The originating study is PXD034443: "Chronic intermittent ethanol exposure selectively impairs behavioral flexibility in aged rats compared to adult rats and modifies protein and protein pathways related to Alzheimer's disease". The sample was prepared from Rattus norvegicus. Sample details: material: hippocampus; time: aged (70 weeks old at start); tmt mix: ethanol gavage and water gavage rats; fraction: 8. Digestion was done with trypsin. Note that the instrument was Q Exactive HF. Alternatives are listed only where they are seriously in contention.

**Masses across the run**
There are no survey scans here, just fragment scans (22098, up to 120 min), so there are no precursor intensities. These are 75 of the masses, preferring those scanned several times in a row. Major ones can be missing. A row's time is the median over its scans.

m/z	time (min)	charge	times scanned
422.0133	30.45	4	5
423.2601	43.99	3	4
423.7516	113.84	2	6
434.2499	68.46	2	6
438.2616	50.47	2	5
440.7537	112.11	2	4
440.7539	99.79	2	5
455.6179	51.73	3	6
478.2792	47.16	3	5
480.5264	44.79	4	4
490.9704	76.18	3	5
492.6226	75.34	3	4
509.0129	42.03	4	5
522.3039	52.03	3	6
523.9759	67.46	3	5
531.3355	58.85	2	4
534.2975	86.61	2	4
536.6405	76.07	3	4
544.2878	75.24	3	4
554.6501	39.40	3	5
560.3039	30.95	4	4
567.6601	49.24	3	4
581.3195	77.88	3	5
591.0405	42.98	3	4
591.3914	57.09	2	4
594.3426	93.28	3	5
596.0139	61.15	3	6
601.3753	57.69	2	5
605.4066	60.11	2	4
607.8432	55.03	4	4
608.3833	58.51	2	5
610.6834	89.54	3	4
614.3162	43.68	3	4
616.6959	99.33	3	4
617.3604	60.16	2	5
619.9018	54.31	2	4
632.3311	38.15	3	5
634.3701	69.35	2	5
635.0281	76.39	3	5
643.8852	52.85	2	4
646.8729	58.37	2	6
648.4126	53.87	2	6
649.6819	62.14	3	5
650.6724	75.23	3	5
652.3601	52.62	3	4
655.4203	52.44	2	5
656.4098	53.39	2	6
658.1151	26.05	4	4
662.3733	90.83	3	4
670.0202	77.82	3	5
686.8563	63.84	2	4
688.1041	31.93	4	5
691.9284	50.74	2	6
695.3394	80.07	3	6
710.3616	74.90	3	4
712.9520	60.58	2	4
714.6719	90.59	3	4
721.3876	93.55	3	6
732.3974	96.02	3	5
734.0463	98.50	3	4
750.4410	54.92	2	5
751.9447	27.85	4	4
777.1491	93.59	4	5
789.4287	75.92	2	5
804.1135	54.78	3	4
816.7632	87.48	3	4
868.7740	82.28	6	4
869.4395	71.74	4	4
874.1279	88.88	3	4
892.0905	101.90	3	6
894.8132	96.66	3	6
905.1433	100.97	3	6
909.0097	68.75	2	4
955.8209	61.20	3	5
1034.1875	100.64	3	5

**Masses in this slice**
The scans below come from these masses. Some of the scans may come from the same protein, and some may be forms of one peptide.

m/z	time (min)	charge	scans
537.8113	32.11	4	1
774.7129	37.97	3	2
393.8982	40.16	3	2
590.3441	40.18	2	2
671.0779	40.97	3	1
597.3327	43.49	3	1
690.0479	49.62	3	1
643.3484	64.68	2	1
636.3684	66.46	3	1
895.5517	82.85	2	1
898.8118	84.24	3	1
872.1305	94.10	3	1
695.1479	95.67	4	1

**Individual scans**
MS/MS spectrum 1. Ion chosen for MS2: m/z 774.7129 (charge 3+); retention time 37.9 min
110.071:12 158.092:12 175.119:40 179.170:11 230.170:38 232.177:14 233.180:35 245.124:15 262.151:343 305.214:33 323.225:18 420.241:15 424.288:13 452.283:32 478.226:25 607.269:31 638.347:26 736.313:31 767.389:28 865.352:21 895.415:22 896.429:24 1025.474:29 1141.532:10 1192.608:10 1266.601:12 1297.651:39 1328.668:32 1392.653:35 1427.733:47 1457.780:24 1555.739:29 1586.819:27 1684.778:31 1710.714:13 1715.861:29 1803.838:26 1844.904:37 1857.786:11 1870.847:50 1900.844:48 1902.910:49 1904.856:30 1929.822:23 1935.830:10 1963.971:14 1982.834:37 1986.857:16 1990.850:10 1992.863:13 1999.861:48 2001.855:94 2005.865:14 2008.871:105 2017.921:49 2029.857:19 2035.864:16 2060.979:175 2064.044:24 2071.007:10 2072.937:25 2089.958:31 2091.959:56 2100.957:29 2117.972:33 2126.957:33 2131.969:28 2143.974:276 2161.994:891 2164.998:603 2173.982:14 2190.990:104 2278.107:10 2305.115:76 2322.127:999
Proposed peptide: (tmtpro)-FGEEEEK(tmtpro)EEETDSR
Estimated confidence: secure, 99%
Alternative assignments: none found
From: Nesprin-2 (Syne2, A0A8I5ZNW6)
Peak assignments: 175.119 y1; 262.151 y2; 478.226 y4; 607.269 y5; 736.313 y6; 865.352 y7; 1297.651 y8; 1555.739 y10; 1684.778 y11; 1870.847 y13; 452.283 b1; 638.347 b3; 767.389 b4; 896.429 b5; 1025.474 b6; 1457.780 b7; 1586.819 b8; 1715.861 b9; 1844.904 b10; 2060.979 b12; 158.092 y1-17; 245.124 y2-17; 424.288 a1; 2322.127 p; 305.214 whole tag

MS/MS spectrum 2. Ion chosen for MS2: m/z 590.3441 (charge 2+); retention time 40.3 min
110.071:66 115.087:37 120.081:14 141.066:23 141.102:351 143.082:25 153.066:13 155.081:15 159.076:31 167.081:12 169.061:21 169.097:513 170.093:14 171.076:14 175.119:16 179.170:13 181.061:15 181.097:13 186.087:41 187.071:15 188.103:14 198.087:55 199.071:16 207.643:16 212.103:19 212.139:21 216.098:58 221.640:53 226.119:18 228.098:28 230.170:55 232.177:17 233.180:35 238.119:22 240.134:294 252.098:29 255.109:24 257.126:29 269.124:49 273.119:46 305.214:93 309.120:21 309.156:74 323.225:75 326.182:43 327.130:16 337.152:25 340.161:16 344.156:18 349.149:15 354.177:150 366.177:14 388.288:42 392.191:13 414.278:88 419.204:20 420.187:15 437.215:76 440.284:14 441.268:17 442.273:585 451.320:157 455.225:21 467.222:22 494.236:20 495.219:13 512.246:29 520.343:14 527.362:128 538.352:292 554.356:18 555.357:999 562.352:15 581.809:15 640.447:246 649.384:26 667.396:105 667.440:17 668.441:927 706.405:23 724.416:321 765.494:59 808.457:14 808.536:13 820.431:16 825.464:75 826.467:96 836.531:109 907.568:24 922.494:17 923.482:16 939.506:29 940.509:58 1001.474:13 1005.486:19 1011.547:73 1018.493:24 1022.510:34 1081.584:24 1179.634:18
Proposed peptide: (tmtpro)-HLLSYSR
Estimated confidence: uncertain, 45%
Alternative assignments: other (uncertain, 55%)
From: Nesprin-2 (Syne2, A0A8I5ZNW6), if the peptide is right
Peak assignments: 175.119 y1; 512.246 y4; 442.273 b1; 555.357 b2; 668.441 b3; 494.236 y4-18; 495.219 y4-17; 414.278 a1; 527.362 a2; 640.447 a3; 110.071 immonium H; 305.214 whole tag

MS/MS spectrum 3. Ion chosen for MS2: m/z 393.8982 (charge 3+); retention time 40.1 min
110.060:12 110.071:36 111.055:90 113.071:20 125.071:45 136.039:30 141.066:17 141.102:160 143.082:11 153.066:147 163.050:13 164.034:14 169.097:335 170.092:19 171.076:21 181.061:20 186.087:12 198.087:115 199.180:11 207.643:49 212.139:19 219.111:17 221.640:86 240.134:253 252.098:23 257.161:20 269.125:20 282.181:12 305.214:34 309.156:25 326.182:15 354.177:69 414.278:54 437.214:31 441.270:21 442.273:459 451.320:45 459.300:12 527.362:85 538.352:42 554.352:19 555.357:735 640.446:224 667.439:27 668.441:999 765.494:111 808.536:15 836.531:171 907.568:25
Proposed peptide: not identified

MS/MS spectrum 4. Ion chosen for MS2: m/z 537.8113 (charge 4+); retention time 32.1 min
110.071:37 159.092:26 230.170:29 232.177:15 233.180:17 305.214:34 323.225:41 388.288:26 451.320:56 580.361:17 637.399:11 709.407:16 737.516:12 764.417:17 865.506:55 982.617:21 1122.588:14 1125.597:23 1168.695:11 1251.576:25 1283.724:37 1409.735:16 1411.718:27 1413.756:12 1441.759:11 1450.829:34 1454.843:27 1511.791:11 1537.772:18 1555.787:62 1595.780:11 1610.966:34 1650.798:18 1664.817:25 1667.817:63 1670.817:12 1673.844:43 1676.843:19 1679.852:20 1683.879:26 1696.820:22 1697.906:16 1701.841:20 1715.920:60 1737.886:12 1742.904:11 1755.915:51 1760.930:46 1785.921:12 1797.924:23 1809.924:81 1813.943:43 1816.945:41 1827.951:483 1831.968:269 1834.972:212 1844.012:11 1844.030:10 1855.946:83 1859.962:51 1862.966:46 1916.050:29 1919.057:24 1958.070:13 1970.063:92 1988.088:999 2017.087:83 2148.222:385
Proposed peptide: (tmtpro)-K(tmtpro)ASSWN(deam)REEK(tmtpro)
Estimated confidence: probable, 90%
Alternative assignments: none found
From: Neuronal-specific septin-3 (Septin3, Q9WU34)
Peak assignments: 451.320 y1; 580.361 y2; 709.407 y3; 865.506 y4; 1411.718 y9; 737.516 b1; 982.617 b4; 1168.695 b5; 1283.724 b6; 1697.906 b9; 2148.222 p; 159.092 immonium W; 305.214 whole tag

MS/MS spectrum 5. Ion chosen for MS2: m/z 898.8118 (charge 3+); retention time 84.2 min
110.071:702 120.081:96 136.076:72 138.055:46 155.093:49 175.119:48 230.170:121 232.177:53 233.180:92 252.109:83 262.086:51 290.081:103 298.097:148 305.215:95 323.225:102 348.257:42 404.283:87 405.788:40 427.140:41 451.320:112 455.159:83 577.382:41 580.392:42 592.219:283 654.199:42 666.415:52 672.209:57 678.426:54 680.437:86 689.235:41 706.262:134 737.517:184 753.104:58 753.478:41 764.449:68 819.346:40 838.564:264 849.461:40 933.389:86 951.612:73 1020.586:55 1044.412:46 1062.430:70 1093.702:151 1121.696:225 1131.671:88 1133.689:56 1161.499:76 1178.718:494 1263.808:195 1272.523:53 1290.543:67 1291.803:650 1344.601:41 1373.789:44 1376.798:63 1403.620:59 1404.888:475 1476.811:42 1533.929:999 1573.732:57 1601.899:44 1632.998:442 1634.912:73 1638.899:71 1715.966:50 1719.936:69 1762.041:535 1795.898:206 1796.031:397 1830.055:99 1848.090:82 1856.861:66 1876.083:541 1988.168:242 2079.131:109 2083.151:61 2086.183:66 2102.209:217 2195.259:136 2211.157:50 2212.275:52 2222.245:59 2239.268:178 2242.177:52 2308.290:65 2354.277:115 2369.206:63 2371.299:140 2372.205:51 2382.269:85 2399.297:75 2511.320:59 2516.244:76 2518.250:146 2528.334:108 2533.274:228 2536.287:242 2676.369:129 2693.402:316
Proposed peptide: (tmtpro)-K(tmtpro)TPWGIIEVENLNHC(cam)EF
Estimated confidence: secure, 99%
Alternative assignments: none found
From: Neuronal-specific septin-3 (Septin3, Q9WU34)
Peak assignments: 455.159 y3; 592.219 y4; 706.262 y5; 819.346 y6; 933.389 y7; 1062.430 y8; 1161.499 y9; 1290.543 y10; 1403.620 y11; 1573.732 y13; 1856.861 y15; 737.517 b1; 838.564 b2; 1121.696 b4; 1178.718 b5; 1291.803 b6; 1404.888 b7; 1533.929 b8; 1632.998 b9; 1762.041 b10; 1876.083 b11; 689.235 y5-17; 1044.412 y8-18; 1272.523 y10-18; 2086.183 b13-17; 2222.245 b14-18; 2511.320 b16-18; 1093.702 a4; 1263.808 a6; 1848.090 a11; 252.109 int NH; 262.086 int C(cam)E-28; 290.081 int C(cam)E; 298.097 int HC(cam); 427.140 int HC(cam)E; 110.071 immonium H; 120.081 immonium F; 305.215 whole tag

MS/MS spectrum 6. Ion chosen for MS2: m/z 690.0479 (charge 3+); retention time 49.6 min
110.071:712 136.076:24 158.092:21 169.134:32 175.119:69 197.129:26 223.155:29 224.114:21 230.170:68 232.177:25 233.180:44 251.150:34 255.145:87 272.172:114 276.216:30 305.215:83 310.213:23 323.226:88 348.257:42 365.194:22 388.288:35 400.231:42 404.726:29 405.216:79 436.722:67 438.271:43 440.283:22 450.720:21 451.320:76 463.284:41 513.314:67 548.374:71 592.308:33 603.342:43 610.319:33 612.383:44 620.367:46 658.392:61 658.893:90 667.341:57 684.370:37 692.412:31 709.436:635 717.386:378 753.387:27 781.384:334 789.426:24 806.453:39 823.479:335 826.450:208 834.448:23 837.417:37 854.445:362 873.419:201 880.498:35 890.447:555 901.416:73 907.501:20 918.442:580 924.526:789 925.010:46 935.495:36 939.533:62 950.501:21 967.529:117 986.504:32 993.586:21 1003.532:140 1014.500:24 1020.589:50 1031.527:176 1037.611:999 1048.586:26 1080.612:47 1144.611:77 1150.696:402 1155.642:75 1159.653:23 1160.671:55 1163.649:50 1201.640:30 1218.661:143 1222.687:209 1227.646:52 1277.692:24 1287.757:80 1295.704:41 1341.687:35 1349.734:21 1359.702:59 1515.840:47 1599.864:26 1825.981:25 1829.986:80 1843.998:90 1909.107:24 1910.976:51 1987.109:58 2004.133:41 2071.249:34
Proposed peptide: (tmtpro)-GTM(ox)GNHLLTNPVLQPR
Estimated confidence: secure, 99%
Alternative assignments: none found
From: Adhesion G protein-coupled receptor L1 (Adgrl1, O88917)
Peak assignments: 175.119 y1; 272.172 y2; 400.231 y3; 513.314 y4; 612.383 y5; 709.436 y6; 823.479 y7; 924.526 y8; 1037.611 y9; 1150.696 y10; 1287.757 y11; 463.284 b2; 610.319 b3; 667.341 b4; 781.384 b5; 918.442 b6; 1031.527 b7; 1144.611 b8; 1359.702 b10; 158.092 y1-17; 255.145 y2-17; 692.412 y6-17; 806.453 y7-17; 907.501 y8-17; 1020.589 y9-17; 592.308 b3-18; 603.342 b4-64; 717.386 b5-64; 854.445 b6-64; 901.416 b6-17; 450.720 b6-18^2; 967.529 b7-64; 1014.500 b7-17; 1080.612 b8-64; 1227.646 b9-18; 1295.704 b10-64; 1341.687 b10-18; 826.450 b13-17^2; 753.387 a5; 890.447 a6; 1003.532 a7; 684.370 p-17^3; 169.134 int PV-28; 197.129 int PV; 223.155 int HL-28; 251.150 int HL; 310.213 int PVL; 365.194 int NHL; 438.271 int PVLQ; 110.071 immonium H; 305.215 whole tag

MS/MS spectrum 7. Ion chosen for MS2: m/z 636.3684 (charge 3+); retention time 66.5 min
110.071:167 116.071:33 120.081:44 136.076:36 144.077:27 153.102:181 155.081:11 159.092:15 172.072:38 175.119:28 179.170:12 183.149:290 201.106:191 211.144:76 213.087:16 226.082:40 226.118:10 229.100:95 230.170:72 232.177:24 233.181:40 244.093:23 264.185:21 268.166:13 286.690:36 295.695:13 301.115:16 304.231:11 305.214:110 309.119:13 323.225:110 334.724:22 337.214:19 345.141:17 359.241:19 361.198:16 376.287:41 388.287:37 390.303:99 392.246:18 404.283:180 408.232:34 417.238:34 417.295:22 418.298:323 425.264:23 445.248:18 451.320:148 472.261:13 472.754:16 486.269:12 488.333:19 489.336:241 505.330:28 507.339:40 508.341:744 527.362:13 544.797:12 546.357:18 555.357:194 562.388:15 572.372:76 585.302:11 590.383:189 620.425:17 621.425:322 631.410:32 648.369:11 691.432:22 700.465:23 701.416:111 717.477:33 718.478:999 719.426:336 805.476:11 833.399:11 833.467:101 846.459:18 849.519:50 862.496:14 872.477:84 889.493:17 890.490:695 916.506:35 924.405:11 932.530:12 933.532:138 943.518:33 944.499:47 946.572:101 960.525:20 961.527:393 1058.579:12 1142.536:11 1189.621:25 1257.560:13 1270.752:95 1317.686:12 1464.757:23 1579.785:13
Proposed peptide: (tmtpro)-IATENGAPMPLGK(tmtpro)
Estimated confidence: secure, 99%
Alternative assignments: none found
From: Synaptic vesicle 2-related protein (Svop, Q9Z2I7)
Peak assignments: 451.320 y1; 508.341 y2; 621.425 y3; 718.478 y4; 849.519 y5; 425.264 y5^2; 946.572 y6; 418.298 b1; 489.336 b2; 590.383 b3; 719.426 b4; 833.467 b5; 890.490 b6; 961.527 b7; 1058.579 b8; 1189.621 b9; 700.465 y4-18; 572.372 b3-18; 701.416 b4-18; 872.477 b6-18; 943.518 b7-18; 944.499 b7-17; 390.303 a1; 562.388 a3; 691.432 a4; 805.476 a5; 862.496 a6; 933.532 a7; 144.077 int NG-28; 172.072 int NG; 183.149 int PL-28; 201.106 int PM-28; 211.144 int PL; 226.082 int EN-18; 226.118 int GAP; 229.100 int PM; 244.093 int EN; 268.166 int PLG; 301.115 int ENG; 345.141 int TEN; 305.214 whole tag

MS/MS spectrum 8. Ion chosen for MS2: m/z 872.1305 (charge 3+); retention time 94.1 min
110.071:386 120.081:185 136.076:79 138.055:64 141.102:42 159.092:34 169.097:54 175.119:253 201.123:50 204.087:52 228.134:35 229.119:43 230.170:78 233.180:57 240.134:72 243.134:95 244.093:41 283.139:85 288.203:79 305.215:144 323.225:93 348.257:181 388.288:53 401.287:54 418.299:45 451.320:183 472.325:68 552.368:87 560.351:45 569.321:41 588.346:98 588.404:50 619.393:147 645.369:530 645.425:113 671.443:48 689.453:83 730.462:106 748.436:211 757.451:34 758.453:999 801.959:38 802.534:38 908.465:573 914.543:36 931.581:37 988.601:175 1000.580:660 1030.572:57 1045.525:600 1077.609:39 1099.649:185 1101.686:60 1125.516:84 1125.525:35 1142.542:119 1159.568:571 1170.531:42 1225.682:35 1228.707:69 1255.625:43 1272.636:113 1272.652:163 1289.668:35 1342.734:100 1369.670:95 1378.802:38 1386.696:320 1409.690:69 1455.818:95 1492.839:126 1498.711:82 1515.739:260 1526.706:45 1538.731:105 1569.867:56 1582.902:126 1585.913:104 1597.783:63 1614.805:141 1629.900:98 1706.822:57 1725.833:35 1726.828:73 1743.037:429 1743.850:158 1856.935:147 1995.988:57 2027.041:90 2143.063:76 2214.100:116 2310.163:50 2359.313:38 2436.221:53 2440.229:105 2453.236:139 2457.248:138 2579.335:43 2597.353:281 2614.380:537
Proposed peptide: (tmtpro)-PWGIIEVENLNHC(cam)EFALLR
Estimated confidence: secure, 99%
Alternative assignments: none found
From: Neuronal-specific septin-3 (Septin3, Q9WU34)
Peak assignments: 175.119 y1; 288.203 y2; 401.287 y3; 472.325 y4; 619.393 y5; 748.436 y6; 908.465 y7; 1045.525 y8; 1159.568 y9; 1272.652 y10; 1386.696 y11; 1515.739 y12; 1614.805 y13; 1743.850 y14; 1856.935 y15; 2027.041 y17; 588.346 b2; 645.369 b3; 758.453 b4; 1000.580 b6; 1099.649 b7; 1342.734 b9; 1455.818 b10; 1569.867 b11; 1995.988 b14; 2143.063 b15; 2214.100 b16; 1142.542 y9-17; 1255.625 y10-17; 1369.670 y11-17; 1498.711 y12-17; 1597.783 y13-17; 1725.833 y14-18; 1726.828 y14-17; 2310.163 b17-17; 560.351 a2; 730.462 a4; 2614.380 p; 201.123 int EV-28; 228.134 int NL; 229.119 int EV; 243.134 int IE; 244.093 int EN; 110.071 immonium H; 120.081 immonium F; 159.092 immonium W; 305.215 whole tag

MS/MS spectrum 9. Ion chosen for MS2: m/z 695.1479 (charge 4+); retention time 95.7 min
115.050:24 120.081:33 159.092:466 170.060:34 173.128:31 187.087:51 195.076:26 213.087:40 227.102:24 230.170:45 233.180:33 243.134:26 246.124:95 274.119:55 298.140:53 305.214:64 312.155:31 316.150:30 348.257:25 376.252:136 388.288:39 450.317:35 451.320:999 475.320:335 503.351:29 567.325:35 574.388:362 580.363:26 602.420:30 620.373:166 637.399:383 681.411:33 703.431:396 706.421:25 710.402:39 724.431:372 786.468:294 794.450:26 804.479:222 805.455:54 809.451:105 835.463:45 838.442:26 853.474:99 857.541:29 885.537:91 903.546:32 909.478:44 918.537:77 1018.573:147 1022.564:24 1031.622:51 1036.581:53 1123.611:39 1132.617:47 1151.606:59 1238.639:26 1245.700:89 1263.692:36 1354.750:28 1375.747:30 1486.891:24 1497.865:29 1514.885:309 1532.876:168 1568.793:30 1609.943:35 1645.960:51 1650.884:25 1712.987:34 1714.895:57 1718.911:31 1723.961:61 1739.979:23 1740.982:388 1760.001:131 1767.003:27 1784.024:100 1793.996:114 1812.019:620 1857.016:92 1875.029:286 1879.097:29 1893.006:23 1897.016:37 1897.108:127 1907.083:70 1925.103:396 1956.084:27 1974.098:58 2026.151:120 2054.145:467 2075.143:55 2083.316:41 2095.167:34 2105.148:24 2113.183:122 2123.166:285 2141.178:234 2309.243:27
Proposed peptide: (tmtpro)-AVVETVDNLLRPEALESWK(tmtpro)
Estimated confidence: secure, 99%
Alternative assignments: none found
From: Adhesion G protein-coupled receptor L1 (Adgrl1, O88917)
Peak assignments: 451.320 y1; 637.399 y2; 724.431 y3; 853.474 y4; 1263.692 y8; 710.402 y9^2; 1532.876 y10; 1645.960 y11; 1760.001 y12; 1875.029 y13; 1974.098 y14; 2075.143 y15; 376.252 b1; 475.320 b2; 574.388 b3; 703.431 b4; 804.479 b5; 903.546 b6; 1018.573 b7; 1132.617 b8; 1245.700 b9; 1514.885 b11; 1740.982 b13; 1812.019 b14; 1925.103 b15; 2054.145 b16; 2141.178 b17; 620.373 y2-17; 706.421 y3-18; 835.463 y4-18; 1857.016 y13-18; 1956.084 y14-18; 786.468 b5-18; 885.537 b6-18; 1497.865 b11-17; 1723.961 b13-17; 1793.996 b14-18; 1907.083 b15-18; 2123.166 b17-18; 2309.243 b18-18; 348.257 a1; 1486.891 a11; 1712.987 a13; 1784.024 a14; 1897.108 a15; 2026.151 a16; 2113.183 a17; 227.102 int PE; 243.134 int LE; 246.124 int SW-28; 274.119 int SW; 298.140 int PEA; 316.150 int TVD; 159.092 immonium W; 305.214 whole tag

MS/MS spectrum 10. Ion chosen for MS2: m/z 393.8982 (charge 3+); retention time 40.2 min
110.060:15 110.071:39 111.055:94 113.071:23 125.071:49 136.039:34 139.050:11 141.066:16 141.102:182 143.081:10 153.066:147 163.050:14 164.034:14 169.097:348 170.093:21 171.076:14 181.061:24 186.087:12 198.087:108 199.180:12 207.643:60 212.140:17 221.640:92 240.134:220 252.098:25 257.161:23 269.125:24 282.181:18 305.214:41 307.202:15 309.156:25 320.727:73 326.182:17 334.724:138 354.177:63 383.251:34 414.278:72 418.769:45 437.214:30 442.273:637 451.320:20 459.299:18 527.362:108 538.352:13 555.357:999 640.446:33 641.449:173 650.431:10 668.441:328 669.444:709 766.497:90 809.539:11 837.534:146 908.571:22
Proposed peptide: no confident match

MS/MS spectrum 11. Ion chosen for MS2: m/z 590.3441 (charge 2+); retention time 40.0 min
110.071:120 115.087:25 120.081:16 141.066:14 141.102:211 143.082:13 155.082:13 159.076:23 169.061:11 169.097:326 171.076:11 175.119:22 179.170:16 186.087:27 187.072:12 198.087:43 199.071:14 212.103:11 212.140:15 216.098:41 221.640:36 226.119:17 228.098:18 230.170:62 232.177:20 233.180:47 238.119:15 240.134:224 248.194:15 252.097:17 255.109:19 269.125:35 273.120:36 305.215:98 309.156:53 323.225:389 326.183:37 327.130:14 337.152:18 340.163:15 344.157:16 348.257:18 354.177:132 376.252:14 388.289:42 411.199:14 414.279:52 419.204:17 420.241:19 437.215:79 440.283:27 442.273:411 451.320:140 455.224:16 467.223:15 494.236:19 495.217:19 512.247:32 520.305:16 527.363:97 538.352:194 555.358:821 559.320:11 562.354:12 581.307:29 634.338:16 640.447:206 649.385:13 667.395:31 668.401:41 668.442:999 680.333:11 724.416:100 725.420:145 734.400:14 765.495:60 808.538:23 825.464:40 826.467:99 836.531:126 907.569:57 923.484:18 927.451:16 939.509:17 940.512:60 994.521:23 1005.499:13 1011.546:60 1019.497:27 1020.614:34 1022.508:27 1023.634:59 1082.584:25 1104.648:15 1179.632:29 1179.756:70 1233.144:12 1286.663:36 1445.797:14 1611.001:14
Proposed peptide: (tmtpro)-HLLSYSR
Estimated confidence: uncertain, 40%
Alternative assignments: other (uncertain, 60%)
From: Nesprin-2 (Syne2, A0A8I5ZNW6), if the peptide is right
Peak assignments: 175.119 y1; 512.247 y4; 442.273 b1; 555.358 b2; 668.442 b3; 494.236 y4-18; 495.217 y4-17; 414.279 a1; 527.363 a2; 640.447 a3; 110.071 immonium H; 305.215 whole tag

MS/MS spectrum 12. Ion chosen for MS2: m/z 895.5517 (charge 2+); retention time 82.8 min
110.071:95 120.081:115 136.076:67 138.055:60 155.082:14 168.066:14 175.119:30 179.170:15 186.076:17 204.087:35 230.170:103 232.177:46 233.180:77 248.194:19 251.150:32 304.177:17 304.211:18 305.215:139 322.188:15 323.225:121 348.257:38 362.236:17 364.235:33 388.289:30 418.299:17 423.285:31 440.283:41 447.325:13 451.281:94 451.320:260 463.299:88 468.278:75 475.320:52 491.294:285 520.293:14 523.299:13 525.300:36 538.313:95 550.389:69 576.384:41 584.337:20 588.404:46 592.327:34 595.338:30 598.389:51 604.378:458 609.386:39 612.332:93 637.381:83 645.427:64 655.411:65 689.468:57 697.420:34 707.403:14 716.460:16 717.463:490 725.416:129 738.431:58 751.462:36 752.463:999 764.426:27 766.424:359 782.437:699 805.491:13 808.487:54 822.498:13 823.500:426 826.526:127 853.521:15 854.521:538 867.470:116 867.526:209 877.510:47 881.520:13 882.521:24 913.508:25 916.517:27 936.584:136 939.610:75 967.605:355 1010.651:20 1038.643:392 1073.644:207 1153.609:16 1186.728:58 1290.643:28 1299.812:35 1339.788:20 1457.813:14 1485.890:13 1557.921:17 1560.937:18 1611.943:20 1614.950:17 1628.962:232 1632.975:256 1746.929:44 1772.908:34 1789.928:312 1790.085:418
Proposed peptide: (tmtpro)-WLIHLAPGFK(tmtpro)
Estimated confidence: secure, 99%
Alternative assignments: none found
From: UPF0696 protein C11orf68 homolog (Bles03, Q566Q8)
Peak assignments: 451.320 y1; 598.389 y2; 655.411 y3; 752.463 y4; 823.500 y5; 936.584 y6; 1073.644 y7; 1186.728 y8; 1299.812 y9; 491.294 b1; 604.378 b2; 717.463 b3; 854.521 b4; 967.605 b5; 1038.643 b6; 1339.788 b9; 463.299 a1; 576.384 a2; 689.468 a3; 826.526 a4; 939.610 a5; 1010.651 a6; 155.082 int PG; 251.150 int IH; 322.188 int HLA; 364.235 int LIH; 110.071 immonium H; 120.081 immonium F; 305.215 whole tag

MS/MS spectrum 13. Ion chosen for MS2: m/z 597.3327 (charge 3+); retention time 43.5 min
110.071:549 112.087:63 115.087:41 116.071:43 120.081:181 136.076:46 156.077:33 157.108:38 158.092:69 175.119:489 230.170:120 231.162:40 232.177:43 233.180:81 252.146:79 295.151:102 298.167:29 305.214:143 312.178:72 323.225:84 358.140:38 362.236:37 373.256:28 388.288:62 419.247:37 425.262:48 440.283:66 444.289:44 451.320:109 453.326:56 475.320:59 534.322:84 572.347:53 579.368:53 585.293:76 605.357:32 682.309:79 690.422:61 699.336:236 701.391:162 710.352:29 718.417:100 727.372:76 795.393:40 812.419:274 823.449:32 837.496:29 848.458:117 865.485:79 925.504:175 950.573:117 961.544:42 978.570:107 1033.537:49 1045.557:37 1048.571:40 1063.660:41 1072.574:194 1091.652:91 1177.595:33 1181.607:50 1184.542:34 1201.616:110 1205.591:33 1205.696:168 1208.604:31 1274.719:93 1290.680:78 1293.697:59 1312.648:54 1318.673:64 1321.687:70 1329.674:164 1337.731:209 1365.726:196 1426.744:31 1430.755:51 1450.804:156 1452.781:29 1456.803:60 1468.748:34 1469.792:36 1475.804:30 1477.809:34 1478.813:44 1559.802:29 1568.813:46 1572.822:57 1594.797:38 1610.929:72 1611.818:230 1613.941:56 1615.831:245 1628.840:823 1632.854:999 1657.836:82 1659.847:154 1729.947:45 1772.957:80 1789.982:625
Proposed peptide: (tmtpro)-RQEFLLNC(cam)LHR
Estimated confidence: secure, 99%
Alternative assignments: none found
From: RalA-binding protein 1 (Ralbp1, Q62796)
Peak assignments: 175.119 y1; 312.178 y2; 425.262 y3; 585.293 y4; 699.336 y5; 812.419 y6; 925.504 y7; 1072.574 y8; 1201.616 y9; 1329.674 y10; 231.162 b1^2; 718.417 b3; 865.485 b4; 978.570 b5; 1091.652 b6; 1205.696 b7; 1365.726 b8; 1478.813 b9; 157.108 y1-18; 158.092 y1-17; 295.151 y2-17; 682.309 y5-17; 795.393 y6-17; 1312.648 y10-17; 572.347 b2-17; 701.391 b3-17; 848.458 b4-17; 961.544 b5-17; 690.422 a3; 950.573 a5; 1063.660 a6; 1337.731 a8; 1789.982 p; 110.071 immonium H; 112.087 immonium R-17; 120.081 immonium F; 305.214 whole tag

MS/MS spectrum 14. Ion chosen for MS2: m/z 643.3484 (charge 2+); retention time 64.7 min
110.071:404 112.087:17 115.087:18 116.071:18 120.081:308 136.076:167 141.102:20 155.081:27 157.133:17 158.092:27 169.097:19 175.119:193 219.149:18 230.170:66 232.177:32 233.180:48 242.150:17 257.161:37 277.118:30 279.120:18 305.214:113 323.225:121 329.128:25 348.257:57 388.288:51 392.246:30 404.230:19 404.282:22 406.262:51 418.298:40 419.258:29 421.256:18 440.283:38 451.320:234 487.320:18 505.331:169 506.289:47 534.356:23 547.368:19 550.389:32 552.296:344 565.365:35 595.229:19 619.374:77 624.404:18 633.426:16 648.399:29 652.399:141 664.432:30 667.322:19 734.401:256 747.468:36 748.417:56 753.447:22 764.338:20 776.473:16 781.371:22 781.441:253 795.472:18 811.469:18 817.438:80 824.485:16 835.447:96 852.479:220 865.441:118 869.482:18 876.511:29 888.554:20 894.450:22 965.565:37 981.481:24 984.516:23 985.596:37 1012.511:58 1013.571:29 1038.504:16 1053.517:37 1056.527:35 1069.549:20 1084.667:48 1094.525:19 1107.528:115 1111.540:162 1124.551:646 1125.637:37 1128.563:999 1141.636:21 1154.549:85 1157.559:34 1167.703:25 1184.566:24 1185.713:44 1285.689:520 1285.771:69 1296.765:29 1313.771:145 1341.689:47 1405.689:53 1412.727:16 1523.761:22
Proposed peptide: (tmtpro)-SLNDMFVR
Estimated confidence: secure, 99%
Alternative assignments: none found
From: Glypican 6 (Gpc6, A0ABK0M181)
Peak assignments: 175.119 y1; 421.256 y3; 552.296 y4; 667.322 y5; 781.371 y6; 894.450 y7; 392.246 b1; 505.331 b2; 619.374 b3; 734.401 b4; 865.441 b5; 1012.511 b6; 158.092 y1-17; 257.161 y2-17; 404.230 y3-17; 764.338 y6-17; 487.320 b2-18; 984.516 a6; 1285.689 p; 112.087 immonium R-17; 120.081 immonium F; 305.214 whole tag

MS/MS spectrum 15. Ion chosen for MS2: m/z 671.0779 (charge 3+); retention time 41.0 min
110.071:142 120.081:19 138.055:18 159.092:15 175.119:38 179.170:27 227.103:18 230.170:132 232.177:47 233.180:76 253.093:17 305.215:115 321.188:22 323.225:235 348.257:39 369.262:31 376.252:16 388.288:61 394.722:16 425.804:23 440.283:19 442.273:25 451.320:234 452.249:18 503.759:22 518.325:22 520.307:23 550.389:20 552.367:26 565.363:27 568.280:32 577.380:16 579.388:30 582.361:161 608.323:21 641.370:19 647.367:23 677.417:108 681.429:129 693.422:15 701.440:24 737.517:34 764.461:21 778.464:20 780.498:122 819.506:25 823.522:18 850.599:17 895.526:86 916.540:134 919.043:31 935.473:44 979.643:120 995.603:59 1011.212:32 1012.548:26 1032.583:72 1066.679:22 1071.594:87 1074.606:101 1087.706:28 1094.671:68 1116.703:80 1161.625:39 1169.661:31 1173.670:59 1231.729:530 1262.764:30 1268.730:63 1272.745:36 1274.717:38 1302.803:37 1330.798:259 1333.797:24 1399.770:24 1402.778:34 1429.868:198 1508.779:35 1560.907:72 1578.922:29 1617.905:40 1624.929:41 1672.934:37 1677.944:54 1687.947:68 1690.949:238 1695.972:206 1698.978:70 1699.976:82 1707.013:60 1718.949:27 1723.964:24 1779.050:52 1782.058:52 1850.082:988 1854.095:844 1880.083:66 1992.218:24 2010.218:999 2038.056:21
Proposed peptide: (tmtpro)-K(tmtpro)IEHDVVMK(tmtpro)
Estimated confidence: secure, 99%
Alternative assignments: none found
From: Leydig cell tumor 10 kDa protein (Q05310)
Peak assignments: 451.320 y1; 582.361 y2; 681.429 y3; 780.498 y4; 895.526 y5; 1032.583 y6; 1161.625 y7; 1274.717 y8; 737.517 b1; 369.262 b1^2; 850.599 b2; 425.804 b2^2; 979.643 b3; 1116.703 b4; 1231.729 b5; 1330.798 b6; 1429.868 b7; 1560.907 b8; 1302.803 a6; 110.071 immonium H; 305.215 whole tag

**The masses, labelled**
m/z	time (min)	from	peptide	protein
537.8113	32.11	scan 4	(tmtpro)-K(tmtpro)ASSWN(deam)REEK(tmtpro)	Septin3
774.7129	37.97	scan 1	(tmtpro)-FGEEEEK(tmtpro)EEETDSR	Syne2
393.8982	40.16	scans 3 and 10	unlabelled	-
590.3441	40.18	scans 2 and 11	(tmtpro)-HLLSYSR (only a guess)	Syne2, if the peptide is right
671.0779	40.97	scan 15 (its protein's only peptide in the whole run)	(tmtpro)-K(tmtpro)IEHDVVMK(tmtpro)	Leydig cell tumor 10 kDa protein (Q05310) (rests on one peptide)
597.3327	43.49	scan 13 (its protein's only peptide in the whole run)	(tmtpro)-RQEFLLNC(cam)LHR	Ralbp1 (rests on one peptide)
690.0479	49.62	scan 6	(tmtpro)-GTM(ox)GNHLLTNPVLQPR	Adgrl1
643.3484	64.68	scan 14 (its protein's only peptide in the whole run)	(tmtpro)-SLNDMFVR	Gpc6 (rests on one peptide)
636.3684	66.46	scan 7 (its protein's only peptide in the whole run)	(tmtpro)-IATENGAPMPLGK(tmtpro)	Svop (rests on one peptide)
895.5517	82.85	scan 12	(tmtpro)-WLIHLAPGFK(tmtpro)	Bles03
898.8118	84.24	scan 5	(tmtpro)-K(tmtpro)TPWGIIEVENLNHC(cam)EF	Septin3
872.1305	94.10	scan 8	(tmtpro)-PWGIIEVENLNHC(cam)EFALLR	Septin3
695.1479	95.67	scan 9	(tmtpro)-AVVETVDNLLRPEALESWK(tmtpro)	Adgrl1

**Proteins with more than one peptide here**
- Scans 4, 5 and 8: 3 peptides of Neuronal-specific septin-3 (Septin3, Q9WU34). These scans cover residues 89-98 and 281-301 of its 358 residues.
- Scans 6 and 9: 2 peptides of Adhesion G protein-coupled receptor L1 (Adgrl1, O88917). These scans cover residues 619-637 and 1222-1237 of its 1515 residues.